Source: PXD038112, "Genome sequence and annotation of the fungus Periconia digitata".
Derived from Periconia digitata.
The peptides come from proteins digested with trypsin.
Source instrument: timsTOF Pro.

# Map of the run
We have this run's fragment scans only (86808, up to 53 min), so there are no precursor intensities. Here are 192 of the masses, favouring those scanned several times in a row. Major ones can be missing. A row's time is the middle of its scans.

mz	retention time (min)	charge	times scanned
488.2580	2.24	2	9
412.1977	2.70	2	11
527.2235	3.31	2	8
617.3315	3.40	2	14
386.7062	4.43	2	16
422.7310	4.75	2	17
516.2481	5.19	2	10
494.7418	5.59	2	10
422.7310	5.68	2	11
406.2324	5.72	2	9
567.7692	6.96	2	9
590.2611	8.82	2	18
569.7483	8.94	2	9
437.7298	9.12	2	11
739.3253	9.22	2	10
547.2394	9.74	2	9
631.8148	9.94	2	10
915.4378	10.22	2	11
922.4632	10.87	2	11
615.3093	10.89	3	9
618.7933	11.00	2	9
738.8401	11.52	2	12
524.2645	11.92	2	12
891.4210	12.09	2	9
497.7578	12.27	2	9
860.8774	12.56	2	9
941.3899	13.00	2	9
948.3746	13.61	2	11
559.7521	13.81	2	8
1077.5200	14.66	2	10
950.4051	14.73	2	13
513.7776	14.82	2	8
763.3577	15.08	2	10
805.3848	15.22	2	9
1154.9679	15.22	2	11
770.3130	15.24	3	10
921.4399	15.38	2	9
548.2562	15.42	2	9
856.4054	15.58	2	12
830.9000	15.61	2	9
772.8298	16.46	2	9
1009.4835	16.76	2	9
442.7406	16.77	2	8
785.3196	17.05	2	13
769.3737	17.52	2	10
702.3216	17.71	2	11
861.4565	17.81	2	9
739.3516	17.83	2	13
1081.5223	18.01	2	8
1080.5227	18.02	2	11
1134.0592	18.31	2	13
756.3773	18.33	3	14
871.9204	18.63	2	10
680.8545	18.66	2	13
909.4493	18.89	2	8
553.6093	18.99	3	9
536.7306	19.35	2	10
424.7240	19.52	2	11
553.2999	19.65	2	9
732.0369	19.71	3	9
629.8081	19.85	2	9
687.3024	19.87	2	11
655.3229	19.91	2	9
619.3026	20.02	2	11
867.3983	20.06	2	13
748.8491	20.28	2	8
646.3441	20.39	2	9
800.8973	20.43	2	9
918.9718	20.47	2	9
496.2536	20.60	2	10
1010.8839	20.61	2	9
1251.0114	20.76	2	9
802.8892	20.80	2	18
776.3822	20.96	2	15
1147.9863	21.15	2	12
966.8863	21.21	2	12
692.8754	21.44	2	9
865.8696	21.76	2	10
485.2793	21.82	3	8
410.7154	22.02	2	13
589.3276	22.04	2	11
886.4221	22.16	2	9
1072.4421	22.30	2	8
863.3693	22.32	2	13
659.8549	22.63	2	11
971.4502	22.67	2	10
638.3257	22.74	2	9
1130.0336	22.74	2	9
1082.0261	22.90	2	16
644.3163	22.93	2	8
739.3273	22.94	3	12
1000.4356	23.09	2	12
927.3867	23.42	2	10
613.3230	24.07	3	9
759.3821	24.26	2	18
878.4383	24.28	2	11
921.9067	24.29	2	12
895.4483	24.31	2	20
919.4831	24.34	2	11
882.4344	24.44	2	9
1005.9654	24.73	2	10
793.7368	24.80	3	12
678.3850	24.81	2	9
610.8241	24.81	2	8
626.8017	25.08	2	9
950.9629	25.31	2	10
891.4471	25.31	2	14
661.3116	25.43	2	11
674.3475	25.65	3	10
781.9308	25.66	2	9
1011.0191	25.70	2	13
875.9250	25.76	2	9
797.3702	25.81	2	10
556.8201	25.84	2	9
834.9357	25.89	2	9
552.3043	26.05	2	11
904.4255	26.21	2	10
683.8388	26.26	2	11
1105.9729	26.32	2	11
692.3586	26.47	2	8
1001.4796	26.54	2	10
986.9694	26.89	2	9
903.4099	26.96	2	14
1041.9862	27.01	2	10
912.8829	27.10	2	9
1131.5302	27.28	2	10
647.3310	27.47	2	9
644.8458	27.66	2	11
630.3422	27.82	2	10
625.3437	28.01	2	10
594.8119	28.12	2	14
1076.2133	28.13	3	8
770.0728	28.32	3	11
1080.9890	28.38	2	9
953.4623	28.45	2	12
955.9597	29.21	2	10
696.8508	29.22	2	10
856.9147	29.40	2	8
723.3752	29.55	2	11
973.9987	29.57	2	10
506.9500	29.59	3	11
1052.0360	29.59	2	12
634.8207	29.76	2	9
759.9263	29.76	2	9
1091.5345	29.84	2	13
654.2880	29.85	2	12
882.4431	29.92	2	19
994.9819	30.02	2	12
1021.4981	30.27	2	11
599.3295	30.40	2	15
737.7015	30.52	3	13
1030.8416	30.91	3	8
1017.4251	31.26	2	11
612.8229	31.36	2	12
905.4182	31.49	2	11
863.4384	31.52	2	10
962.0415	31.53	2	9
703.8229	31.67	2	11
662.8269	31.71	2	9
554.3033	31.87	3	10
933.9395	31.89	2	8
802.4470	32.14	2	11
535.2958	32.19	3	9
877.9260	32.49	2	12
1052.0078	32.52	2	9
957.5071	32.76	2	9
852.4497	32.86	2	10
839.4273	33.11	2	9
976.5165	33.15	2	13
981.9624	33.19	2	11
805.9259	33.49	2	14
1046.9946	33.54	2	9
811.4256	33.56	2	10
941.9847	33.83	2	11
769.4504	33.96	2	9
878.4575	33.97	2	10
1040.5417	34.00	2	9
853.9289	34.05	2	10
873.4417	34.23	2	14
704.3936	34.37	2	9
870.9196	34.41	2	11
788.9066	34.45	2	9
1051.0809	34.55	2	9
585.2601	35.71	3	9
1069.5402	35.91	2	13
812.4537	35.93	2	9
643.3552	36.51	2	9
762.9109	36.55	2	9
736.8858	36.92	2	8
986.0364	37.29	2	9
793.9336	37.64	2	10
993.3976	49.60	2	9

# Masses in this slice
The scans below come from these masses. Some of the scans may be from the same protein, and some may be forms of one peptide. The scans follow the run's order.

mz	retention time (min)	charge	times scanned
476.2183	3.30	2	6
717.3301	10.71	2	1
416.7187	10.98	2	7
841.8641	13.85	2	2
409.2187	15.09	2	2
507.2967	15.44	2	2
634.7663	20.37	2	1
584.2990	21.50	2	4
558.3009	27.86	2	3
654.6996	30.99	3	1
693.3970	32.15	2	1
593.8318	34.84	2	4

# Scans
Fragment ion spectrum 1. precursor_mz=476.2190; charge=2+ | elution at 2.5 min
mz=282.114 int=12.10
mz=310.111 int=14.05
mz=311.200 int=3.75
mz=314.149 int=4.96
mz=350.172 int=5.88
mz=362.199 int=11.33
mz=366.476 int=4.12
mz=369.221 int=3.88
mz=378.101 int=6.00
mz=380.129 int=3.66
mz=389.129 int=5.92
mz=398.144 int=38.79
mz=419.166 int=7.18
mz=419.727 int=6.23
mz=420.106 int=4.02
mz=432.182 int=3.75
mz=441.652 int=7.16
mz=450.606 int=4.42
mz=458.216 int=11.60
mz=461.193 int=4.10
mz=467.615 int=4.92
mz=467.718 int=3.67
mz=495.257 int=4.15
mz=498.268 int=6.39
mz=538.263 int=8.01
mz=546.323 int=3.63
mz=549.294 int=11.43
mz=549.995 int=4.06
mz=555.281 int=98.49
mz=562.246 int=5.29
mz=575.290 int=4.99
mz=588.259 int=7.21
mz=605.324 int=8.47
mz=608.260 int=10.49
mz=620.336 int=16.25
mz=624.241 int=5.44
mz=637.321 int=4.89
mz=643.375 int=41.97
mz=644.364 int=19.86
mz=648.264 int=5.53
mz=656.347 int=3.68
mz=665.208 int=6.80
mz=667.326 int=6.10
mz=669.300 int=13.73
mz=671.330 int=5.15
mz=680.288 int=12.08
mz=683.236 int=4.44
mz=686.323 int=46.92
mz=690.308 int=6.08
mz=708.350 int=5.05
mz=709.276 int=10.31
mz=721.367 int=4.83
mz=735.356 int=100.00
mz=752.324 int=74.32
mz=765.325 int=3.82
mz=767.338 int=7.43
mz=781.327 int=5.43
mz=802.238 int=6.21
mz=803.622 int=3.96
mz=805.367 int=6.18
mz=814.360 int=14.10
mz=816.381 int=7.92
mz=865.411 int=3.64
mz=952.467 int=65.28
Call: SEDASSSLR [0.50]; something else [0.50]
Peak annotations: parent-NH3^2+ at 467.718, y5 at 549.294, y6 at 620.336, y7 at 735.356

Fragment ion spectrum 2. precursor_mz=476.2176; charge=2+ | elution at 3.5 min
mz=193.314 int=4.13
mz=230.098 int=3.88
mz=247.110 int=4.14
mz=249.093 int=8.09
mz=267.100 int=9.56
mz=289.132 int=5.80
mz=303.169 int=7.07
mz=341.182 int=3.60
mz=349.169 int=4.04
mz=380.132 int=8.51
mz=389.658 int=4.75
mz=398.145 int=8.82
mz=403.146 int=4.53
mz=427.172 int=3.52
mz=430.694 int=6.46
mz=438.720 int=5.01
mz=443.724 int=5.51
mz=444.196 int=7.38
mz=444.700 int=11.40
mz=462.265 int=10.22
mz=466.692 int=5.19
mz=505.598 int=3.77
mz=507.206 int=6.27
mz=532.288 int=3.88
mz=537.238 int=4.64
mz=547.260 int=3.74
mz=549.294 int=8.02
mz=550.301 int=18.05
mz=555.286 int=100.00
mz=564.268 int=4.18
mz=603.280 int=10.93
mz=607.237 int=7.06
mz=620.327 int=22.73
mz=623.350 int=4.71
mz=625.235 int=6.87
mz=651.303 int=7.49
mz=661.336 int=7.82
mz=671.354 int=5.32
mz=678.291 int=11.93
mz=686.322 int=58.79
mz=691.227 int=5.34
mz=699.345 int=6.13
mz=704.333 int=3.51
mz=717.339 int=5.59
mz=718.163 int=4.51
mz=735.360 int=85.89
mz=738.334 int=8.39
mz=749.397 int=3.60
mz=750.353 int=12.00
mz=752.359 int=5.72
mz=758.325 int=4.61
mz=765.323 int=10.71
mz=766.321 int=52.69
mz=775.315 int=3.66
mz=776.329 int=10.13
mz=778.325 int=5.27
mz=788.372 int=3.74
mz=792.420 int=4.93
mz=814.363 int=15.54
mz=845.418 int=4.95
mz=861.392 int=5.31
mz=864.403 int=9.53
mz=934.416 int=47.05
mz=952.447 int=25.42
Call: SEDASSSLR [0.85]; something else [0.15]
Peak annotations: b4 at 403.146, y4 at 462.265, y5 at 549.294, y6 at 620.327, y7-H2O at 717.339, y7 at 735.360, y8 at 864.403

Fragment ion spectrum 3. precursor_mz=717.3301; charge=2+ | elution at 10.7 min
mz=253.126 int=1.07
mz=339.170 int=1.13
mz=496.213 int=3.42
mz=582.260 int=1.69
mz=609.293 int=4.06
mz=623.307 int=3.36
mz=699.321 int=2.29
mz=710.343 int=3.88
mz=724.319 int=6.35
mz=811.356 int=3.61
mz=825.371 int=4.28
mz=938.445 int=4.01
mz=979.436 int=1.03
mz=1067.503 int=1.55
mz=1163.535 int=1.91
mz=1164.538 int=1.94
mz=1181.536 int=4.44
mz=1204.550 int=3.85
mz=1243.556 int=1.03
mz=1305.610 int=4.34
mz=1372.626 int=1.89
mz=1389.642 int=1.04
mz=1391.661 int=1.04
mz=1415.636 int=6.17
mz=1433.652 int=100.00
Call: GATHELDSPATTPH [0.99]
Peak annotations: y2 at 253.126, b5 at 496.213, b12-H2O^2+ at 582.260, b6 at 609.293, y6 at 623.307, y7 at 710.343, b7 at 724.319, b8 at 811.356, y8 at 825.371, y9 at 938.445, b10 at 979.436, y10 at 1067.503, b12-H2O at 1163.535, b12-H2O isotope at 1164.538, b12 at 1181.536, y11 at 1204.550, y12 at 1305.610, parent at 1433.652

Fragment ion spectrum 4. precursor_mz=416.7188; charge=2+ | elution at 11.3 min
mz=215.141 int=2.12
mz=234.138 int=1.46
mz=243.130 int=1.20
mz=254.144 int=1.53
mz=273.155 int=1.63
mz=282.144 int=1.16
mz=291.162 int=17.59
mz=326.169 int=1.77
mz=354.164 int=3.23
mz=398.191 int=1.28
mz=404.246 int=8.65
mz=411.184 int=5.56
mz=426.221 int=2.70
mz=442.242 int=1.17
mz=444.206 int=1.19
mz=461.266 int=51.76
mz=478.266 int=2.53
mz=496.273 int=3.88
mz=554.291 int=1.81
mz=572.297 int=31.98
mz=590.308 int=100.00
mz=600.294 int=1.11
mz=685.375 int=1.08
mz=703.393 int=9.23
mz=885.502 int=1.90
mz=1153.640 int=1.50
Call: EIEGIGSK [0.98]
Peak annotations: y2 at 234.138, b2 at 243.130, y3-H2O at 273.155, y3 at 291.162, b3-H2O at 354.164, y4 at 404.246, b4-H2O at 411.184, y5 at 461.266, y6-H2O at 572.297, y6 at 590.308, y7-H2O at 685.375, y7 at 703.393

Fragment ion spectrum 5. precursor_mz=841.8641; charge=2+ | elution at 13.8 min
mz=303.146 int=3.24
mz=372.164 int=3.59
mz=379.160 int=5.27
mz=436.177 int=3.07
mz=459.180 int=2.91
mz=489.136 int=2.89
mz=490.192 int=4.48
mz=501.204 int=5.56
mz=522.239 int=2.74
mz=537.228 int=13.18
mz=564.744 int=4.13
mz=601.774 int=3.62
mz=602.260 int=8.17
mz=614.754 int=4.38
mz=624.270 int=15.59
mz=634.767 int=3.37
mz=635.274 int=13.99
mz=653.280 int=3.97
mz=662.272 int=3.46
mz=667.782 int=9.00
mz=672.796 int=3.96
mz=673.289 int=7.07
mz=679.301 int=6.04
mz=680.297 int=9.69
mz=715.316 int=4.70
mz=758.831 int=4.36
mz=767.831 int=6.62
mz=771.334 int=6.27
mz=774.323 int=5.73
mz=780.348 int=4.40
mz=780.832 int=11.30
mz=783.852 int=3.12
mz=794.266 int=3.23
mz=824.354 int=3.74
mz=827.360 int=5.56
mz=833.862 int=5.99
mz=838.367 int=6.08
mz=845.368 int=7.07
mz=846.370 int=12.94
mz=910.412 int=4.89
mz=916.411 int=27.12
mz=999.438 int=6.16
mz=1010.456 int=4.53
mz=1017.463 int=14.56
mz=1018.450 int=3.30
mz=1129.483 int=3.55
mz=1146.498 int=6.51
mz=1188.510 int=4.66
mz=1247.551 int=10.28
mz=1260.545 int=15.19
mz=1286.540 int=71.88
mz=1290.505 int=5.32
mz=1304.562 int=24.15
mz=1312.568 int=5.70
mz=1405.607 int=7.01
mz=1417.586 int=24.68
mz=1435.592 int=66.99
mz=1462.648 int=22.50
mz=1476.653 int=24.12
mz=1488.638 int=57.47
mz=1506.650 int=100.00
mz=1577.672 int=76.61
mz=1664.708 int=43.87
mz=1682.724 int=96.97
Call: YAHETATAATETGMAAS [0.99]
Peak annotations: b3 at 372.164, y4 at 379.160, y5 at 436.177, b4 at 501.204, y6 at 537.228, b11-H2O^2+ at 564.744, b5 at 602.260, b12^2+ at 624.270, b6 at 673.289, b7 at 774.323, b16-H2O^2+ at 780.348, b8-H2O at 827.360, y9 at 838.367, b8 at 845.368, b9 at 916.411, b10-H2O at 999.438, y11 at 1010.456, b10 at 1017.463, b11 at 1146.498, b12 at 1247.551, b13-H2O at 1286.540, b13 at 1304.562, b14-H2O at 1417.586, b14 at 1435.592, b15-H2O at 1488.638, b15 at 1506.650, b16 at 1577.672, parent at 1682.724

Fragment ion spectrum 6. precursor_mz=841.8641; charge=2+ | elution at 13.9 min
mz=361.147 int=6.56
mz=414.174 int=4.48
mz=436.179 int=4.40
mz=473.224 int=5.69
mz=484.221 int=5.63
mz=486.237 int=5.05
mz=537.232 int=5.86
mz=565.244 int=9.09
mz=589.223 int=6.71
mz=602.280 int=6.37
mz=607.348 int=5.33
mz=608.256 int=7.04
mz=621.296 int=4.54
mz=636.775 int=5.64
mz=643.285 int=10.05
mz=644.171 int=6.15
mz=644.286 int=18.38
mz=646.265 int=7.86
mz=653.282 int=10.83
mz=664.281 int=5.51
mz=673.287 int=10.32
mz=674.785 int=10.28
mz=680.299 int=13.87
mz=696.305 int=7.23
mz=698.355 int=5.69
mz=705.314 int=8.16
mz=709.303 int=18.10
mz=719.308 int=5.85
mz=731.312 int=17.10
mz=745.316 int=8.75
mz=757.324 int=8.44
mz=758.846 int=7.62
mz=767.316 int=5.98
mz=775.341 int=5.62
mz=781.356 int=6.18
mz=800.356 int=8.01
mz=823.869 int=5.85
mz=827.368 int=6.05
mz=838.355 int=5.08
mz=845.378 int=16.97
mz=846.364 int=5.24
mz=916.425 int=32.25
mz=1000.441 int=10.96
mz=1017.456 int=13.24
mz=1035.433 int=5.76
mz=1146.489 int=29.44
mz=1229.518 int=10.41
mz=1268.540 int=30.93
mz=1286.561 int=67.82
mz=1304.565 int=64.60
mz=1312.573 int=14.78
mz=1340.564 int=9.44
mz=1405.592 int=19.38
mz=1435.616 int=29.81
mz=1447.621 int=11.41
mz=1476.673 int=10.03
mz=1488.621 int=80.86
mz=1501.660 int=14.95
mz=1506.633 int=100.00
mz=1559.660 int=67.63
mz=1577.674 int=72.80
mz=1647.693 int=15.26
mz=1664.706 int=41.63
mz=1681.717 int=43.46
Same precursor as scan 5 and at about the same time. Shared peaks include scan 5's b11, b13, b14, b15, b16, y5, y6 and y9.
Call: YAHETATAATETGMAAS [0.99]
Peak annotations: y4-H2O at 361.147, y5 at 436.179, y6 at 537.232, b6 at 673.287, b14-H2O^2+ at 709.303, y8 at 767.316, b8-H2O at 827.368, y9 at 838.355, b8 at 845.378, b9 at 916.425, b10 at 1017.456, b11 at 1146.489, b12-H2O at 1229.518, b13-H2O at 1286.561, b13 at 1304.565, b14 at 1435.616, b15-H2O at 1488.621, y16-H2O at 1501.660, b15 at 1506.633, b16-H2O at 1559.660, b16 at 1577.674

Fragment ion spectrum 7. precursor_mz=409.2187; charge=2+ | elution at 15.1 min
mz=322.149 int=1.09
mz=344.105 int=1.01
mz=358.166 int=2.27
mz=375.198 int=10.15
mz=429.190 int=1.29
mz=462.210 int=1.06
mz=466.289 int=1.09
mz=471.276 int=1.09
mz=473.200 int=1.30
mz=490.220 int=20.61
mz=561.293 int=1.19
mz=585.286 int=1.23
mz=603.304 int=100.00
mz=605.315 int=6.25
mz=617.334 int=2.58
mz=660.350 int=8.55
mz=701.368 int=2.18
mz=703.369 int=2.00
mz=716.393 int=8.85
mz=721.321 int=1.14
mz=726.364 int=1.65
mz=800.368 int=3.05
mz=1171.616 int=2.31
Call: TLLDAER [0.99]
Peak annotations: y3-NH3 at 358.166, y3 at 375.198, y4-NH3 at 473.200, y4 at 490.220, y5 at 603.304, y6 at 716.393

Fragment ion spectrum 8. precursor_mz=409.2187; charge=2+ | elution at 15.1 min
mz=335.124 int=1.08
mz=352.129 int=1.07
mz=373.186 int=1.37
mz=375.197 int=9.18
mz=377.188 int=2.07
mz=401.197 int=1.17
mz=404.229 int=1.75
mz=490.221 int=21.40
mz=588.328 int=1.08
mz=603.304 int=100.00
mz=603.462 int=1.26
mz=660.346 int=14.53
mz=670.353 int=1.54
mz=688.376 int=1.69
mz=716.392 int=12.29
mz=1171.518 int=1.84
Same precursor as scan 7 and at about the same time. Recurring here: that scan's y3, y4, y5 and y6.
Call: TLLDAER [0.99]
Peak annotations: y3 at 375.197, y4 at 490.221, y5 at 603.304, y6 at 716.392

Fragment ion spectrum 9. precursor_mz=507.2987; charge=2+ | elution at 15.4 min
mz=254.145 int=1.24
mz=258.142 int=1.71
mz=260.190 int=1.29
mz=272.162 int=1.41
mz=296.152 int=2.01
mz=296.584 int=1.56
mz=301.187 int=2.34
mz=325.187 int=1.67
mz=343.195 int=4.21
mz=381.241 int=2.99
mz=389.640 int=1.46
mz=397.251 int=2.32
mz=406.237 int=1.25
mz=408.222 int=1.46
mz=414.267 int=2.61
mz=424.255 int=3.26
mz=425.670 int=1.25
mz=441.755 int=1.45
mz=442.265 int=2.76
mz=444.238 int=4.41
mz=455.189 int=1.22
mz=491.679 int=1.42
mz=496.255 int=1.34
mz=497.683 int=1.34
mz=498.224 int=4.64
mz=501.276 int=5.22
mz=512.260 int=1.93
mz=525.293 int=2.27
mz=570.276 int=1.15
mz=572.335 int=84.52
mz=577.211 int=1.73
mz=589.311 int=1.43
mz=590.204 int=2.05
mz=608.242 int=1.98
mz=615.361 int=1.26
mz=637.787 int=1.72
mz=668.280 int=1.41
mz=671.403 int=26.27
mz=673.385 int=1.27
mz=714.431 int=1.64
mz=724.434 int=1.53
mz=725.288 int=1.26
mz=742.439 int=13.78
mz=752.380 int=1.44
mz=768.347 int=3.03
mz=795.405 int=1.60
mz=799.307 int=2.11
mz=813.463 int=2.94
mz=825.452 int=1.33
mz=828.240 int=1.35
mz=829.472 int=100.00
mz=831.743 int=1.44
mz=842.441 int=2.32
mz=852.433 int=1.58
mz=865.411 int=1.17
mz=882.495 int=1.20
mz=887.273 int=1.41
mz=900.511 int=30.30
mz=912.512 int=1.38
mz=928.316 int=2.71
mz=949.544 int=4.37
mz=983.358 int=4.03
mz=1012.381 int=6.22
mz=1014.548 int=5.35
Call: LASAVPAGSIK [0.99]
Peak annotations: b3-H2O at 254.145, int SAV at 258.142, b3 at 272.162, b4-H2O at 325.187, b4 at 343.195, y9-H2O^2+ at 406.237, a5 at 414.267, b5-H2O at 424.255, y10-H2O^2+ at 441.755, b5 at 442.265, y6 at 572.335, y7 at 671.403, y8-H2O at 724.434, y8 at 742.439, y9 at 829.472, y10-H2O at 882.495, y10 at 900.511

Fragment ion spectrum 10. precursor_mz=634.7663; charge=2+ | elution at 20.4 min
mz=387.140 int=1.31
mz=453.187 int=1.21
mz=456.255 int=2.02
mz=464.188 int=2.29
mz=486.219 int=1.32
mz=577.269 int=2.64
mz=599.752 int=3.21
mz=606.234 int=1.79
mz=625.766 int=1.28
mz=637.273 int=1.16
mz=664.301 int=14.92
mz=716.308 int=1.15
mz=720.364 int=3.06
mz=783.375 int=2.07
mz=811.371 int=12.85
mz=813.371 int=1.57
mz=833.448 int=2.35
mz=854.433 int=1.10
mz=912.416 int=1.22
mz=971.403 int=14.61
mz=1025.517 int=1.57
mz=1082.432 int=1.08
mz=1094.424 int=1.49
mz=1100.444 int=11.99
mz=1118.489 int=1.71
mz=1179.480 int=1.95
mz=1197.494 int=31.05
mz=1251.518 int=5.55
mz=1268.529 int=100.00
Call: APEC(+57.02)FSLC(+57.02)ER [0.99]
Peak annotations: y3 at 464.188, y4 at 577.269, parent-H2O^2+ at 625.766, y5 at 664.301, y6 at 811.371, y7 at 971.403, y8-H2O at 1082.432, b9 at 1094.424, y8 at 1100.444, y9-H2O at 1179.480, y9 at 1197.494, parent at 1268.529

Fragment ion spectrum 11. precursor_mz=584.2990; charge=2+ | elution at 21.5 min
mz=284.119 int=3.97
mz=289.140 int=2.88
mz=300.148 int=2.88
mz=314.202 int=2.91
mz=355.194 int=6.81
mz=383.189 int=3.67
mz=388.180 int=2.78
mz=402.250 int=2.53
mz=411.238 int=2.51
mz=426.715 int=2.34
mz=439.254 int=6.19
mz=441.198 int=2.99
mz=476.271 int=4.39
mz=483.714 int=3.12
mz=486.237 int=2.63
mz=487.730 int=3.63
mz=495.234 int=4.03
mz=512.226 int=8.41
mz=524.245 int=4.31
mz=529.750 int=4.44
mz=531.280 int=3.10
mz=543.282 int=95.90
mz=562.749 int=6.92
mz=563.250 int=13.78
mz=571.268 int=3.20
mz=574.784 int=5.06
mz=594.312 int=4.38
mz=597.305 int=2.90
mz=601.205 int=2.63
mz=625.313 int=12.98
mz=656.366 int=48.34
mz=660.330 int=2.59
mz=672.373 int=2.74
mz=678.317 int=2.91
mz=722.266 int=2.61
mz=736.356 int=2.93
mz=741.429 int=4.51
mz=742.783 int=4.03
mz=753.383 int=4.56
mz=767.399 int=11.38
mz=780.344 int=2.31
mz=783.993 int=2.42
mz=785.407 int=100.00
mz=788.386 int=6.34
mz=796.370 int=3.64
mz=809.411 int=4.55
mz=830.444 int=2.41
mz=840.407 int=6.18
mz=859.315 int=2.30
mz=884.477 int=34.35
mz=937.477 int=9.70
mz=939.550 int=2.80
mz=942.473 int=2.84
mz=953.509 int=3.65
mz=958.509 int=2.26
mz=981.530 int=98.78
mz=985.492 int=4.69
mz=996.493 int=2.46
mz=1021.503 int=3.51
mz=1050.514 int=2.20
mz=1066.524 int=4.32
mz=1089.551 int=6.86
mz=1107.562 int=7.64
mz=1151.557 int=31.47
Call: ADPVELPAEAR [0.99]
Peak annotations: b3 at 284.119, a4 at 355.194, b4 at 383.189, int PVEL at 439.254, b5 at 512.226, y5 at 543.282, b6 at 625.313, y6 at 656.366, y7-H2O at 767.399, y7 at 785.407, y8 at 884.477, y9 at 981.530

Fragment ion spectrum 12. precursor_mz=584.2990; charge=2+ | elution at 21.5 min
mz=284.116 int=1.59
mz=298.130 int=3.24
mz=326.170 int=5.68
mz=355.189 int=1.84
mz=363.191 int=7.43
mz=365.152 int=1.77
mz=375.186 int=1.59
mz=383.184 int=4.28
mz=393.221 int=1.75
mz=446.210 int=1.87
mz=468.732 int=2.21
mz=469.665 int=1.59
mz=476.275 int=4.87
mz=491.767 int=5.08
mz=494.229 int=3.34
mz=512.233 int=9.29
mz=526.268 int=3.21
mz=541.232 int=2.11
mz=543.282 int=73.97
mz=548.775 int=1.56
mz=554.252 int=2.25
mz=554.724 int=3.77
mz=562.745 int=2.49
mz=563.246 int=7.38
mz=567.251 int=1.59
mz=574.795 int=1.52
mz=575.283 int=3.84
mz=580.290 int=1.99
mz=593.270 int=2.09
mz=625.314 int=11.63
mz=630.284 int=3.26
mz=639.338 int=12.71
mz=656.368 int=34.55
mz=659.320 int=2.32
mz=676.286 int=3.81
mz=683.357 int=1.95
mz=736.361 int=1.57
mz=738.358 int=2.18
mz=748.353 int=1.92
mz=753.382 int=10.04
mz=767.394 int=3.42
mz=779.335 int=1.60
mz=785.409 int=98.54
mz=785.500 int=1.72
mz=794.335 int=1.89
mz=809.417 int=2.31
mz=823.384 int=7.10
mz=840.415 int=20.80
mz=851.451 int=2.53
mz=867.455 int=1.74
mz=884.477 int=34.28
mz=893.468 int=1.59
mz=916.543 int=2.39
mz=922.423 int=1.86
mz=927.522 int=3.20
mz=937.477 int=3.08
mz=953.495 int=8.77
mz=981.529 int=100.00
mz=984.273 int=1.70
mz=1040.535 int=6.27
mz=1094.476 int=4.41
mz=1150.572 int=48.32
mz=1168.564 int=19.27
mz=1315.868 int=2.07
Same precursor as scan 11 and at about the same time. Shared peaks include that scan's b5, b6, y5, y6, y7, y8 and y9.
Call: ADPVELPAEAR [0.99]
Peak annotations: int PVE at 326.170, b5 at 512.233, y5 at 543.282, b6 at 625.314, y6-NH3 at 639.338, y6 at 656.368, y7-H2O at 767.394, y7 at 785.409, y8-NH3 at 867.455, y8 at 884.477, y9 at 981.529
Likely interfering peptide: QSLSNYLSTR, 2+, precursor 584.80. Ions: y6 at 753.382, y7 at 840.415, y8 at 953.495, y9 at 1040.535

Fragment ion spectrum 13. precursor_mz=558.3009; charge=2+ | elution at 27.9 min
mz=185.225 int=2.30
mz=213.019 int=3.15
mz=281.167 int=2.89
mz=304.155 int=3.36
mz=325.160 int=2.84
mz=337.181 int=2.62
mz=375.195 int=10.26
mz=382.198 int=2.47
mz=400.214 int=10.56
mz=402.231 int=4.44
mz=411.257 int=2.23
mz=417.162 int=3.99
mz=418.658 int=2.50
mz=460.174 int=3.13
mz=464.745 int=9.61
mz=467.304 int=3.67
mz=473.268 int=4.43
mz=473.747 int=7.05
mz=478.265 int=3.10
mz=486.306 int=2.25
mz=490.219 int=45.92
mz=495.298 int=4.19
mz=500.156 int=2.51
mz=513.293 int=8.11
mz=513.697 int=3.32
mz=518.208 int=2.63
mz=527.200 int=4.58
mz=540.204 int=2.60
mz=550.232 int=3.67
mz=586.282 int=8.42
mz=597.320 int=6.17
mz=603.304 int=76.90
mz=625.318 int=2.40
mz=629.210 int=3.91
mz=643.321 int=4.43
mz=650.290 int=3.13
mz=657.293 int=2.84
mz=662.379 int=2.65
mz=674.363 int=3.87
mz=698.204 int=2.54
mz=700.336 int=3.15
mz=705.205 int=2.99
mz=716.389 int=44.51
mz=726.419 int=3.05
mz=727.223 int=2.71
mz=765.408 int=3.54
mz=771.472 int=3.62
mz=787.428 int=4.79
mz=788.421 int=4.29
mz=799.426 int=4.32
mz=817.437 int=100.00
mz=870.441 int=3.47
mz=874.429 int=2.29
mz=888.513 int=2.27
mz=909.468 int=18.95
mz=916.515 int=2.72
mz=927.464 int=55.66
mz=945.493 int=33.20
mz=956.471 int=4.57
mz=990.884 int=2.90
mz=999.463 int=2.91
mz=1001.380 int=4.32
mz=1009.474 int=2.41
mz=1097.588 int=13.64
Compared with scan 7, the neutral mass is about 298.16 Da heavier. Shared peaks include that scan's y3, y4, y5 and y6.
Call: GIQTLLDAER [0.99]
Peak annotations: y2 at 304.155, y3 at 375.195, b4-H2O at 382.198, b4 at 400.214, y8-NH3^2+ at 464.745, y4 at 490.219, b5-H2O at 495.298, b5 at 513.293, y5-NH3 at 586.282, y5 at 603.304, y6 at 716.389, y7-H2O at 799.426, y7 at 817.437, y8-H2O at 927.464, y8 at 945.493

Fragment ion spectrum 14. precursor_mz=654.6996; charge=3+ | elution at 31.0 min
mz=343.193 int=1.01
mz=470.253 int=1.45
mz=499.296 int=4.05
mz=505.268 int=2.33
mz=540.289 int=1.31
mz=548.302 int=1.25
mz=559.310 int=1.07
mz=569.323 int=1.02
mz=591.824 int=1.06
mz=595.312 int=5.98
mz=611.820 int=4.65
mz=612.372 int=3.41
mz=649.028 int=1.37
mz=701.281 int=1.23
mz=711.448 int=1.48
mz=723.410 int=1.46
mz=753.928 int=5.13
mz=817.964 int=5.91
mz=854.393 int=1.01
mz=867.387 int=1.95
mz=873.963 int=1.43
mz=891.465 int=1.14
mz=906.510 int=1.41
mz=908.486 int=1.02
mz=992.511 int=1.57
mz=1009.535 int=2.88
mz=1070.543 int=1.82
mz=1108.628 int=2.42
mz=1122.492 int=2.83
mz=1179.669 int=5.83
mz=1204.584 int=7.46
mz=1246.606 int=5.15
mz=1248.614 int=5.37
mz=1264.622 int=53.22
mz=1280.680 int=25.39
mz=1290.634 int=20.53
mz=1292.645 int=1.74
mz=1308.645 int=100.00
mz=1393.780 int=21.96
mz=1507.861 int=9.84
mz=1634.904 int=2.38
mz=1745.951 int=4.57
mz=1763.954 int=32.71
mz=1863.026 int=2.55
Call: VVEQLLTAVTNAKPEPPR [0.99]
Peak annotations: y9^2+ at 505.268, b5 at 569.323, y5 at 595.312, parent-NH3^3+ at 649.028, y6 at 723.410, y14^2+ at 753.928, y15^2+ at 817.964, y16-NH3^2+ at 873.963, y8-NH3 at 891.465, y8 at 908.486, y9-NH3 at 992.511, y9 at 1009.535, y10 at 1108.628, y12 at 1280.680, y13 at 1393.780, y15 at 1634.904, y16-H2O at 1745.951, y16 at 1763.954, y17 at 1863.026

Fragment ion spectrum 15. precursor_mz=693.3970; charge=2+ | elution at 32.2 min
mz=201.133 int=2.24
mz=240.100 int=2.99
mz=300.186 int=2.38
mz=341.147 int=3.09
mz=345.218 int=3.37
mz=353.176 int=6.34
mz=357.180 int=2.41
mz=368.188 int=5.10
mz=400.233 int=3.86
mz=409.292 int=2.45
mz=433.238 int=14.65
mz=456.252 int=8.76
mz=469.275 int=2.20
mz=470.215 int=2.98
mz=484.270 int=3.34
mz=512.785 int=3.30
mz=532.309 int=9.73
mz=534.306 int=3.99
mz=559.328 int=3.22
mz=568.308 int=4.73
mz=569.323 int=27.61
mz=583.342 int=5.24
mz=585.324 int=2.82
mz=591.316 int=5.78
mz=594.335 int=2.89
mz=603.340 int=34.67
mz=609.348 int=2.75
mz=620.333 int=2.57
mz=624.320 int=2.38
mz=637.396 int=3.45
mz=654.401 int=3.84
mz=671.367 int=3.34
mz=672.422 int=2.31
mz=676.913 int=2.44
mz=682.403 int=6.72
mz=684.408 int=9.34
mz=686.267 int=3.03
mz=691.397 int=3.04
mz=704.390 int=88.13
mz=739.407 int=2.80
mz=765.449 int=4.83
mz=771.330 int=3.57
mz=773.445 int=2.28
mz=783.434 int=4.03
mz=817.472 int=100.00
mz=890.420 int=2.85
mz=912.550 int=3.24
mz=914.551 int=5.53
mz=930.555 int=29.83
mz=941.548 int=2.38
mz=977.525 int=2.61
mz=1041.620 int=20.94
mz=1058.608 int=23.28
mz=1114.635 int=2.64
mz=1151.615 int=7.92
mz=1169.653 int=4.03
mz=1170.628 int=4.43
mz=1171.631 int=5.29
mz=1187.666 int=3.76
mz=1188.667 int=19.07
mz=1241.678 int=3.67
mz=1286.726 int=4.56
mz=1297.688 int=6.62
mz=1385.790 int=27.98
Compared with scan 14, this peptide measures about 576.30 Da lighter. Shared peaks include that scan's b5. Shifted by that mass: scan 14's y9 to 433.238 (y4 here), y12 to 704.390 (y7 here), y13 to 817.472 (y8 here), y15 to 1058.608 (y10 here), y16 to 1187.666 (y11 here).
Call: VVEQLLTAVTNAK [0.99]
Peak annotations: a3 at 300.186, y8-H2O^2+ at 400.233, y4 at 433.238, b4 at 456.252, int EQLL at 484.270, y5 at 532.309, b5 at 569.323, y6-H2O at 585.324, y11^2+ at 594.335, y6 at 603.340, b6 at 682.403, parent-H2O^2+ at 684.408, y7 at 704.390, b7-H2O at 765.449, y8 at 817.472, y9-H2O at 912.550, y9 at 930.555, y10 at 1058.608, b11-NH3 at 1151.615, y11-H2O at 1169.653, y11-NH3 at 1170.628, y11-NH3 isotope at 1171.631, y11 at 1187.666, y12 at 1286.726, parent at 1385.790

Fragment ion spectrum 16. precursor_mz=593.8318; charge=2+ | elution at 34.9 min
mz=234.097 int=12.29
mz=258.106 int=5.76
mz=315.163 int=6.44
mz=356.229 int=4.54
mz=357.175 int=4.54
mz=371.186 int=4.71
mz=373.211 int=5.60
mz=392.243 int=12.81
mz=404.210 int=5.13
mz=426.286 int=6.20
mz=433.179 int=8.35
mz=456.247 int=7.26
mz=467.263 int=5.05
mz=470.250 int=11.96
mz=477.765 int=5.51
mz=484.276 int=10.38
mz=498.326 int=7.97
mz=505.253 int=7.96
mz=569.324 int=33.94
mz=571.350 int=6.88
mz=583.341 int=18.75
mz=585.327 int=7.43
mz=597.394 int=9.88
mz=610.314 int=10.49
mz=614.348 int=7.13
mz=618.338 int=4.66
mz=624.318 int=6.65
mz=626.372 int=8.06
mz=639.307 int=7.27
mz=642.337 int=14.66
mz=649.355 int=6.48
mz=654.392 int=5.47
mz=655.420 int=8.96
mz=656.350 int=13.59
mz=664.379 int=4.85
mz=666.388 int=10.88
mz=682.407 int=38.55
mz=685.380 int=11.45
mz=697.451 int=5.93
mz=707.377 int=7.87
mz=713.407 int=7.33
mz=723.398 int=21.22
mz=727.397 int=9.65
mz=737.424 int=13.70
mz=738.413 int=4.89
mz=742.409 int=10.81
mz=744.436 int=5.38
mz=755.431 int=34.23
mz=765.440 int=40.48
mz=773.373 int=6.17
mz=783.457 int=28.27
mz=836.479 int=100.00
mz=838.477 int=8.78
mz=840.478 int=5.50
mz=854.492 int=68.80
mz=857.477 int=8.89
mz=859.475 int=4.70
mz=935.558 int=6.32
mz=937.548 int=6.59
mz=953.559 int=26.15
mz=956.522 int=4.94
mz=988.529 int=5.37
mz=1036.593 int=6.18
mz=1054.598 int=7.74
Relative to scan 15, this peptide measures about 199.13 Da lighter. Recurring here: scan 15's b4, b5 and b6. Shifted by that mass: that scan's y6 to 404.210 (y4 here), y7 to 505.253 (y5 here), y8 to 618.338 (y6 here), y10 to 859.475 (y8 here), y11 to 988.529 (y9 here).
Call: VVEQLLTAVTN [0.99]
Peak annotations: int EQ at 258.106, y3-H2O at 315.163, int VEQ at 357.175, int EQL at 371.186, y4 at 404.210, b4 at 456.247, y5 at 505.253, b5 at 569.324, parent-NH3^2+ at 585.327, y6 at 618.338, b6 at 682.407, y7-H2O at 713.407, b7-H2O at 765.440, b7 at 783.457, b8-H2O at 836.479, b8 at 854.492, y8 at 859.475, b9-H2O at 935.558, b9 at 953.559, y9 at 988.529, b10-H2O at 1036.593, b10 at 1054.598

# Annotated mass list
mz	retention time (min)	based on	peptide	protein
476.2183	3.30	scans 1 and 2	SEDASSSLR	Uncharacterized protein (A0A9W4UTV7)
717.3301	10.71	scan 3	GATHELDSPATTPH	Uncharacterized protein (A0A9W4UTV7)
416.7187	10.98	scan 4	EIEGIGSK	V-type proton ATPase subunit G (A0A9W4UNZ6)
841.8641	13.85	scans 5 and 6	YAHETATAATETGMAAS	Uncharacterized protein (A0A9W4UTV7)
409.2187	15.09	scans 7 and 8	TLLDAER	V-type proton ATPase subunit G (A0A9W4UNZ6)
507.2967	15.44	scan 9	LASAVPAGSIK	Uncharacterized protein (A0A9W4UTV7)
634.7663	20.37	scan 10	APEC(+57.02)FSLC(+57.02)ER	Uncharacterized protein (A0A9W4UTV7)
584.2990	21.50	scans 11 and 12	ADPVELPAEAR	Uncharacterized protein (A0A9W4UTV7)
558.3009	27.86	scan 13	GIQTLLDAER	V-type proton ATPase subunit G (A0A9W4UNZ6)
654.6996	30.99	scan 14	VVEQLLTAVTNAKPEPPR	V-type proton ATPase subunit G (A0A9W4UNZ6)
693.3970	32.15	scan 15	VVEQLLTAVTNAK	V-type proton ATPase subunit G (A0A9W4UNZ6)
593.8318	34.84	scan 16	VVEQLLTAVTN	V-type proton ATPase subunit G (A0A9W4UNZ6)

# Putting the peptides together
- Scans 2, 3, 5, 6, 9, 10, 11 and 12: 6 peptides of Uncharacterized protein (PDIGIT_LOCUS14057, A0A9W4UTV7). These scans cover residues 104-113, 115-123, 288-329 and 344-354 of its 356 residues. Scan 1 may belong here too.
- Scans 4, 7, 8, 13, 14, 15 and 16: 6 peptides of V-type proton ATPase subunit G (PDIGIT_LOCUS12619, A0A9W4UNZ6). These scans cover residues 8-17, 84-91 and 96-113 of its 116 residues.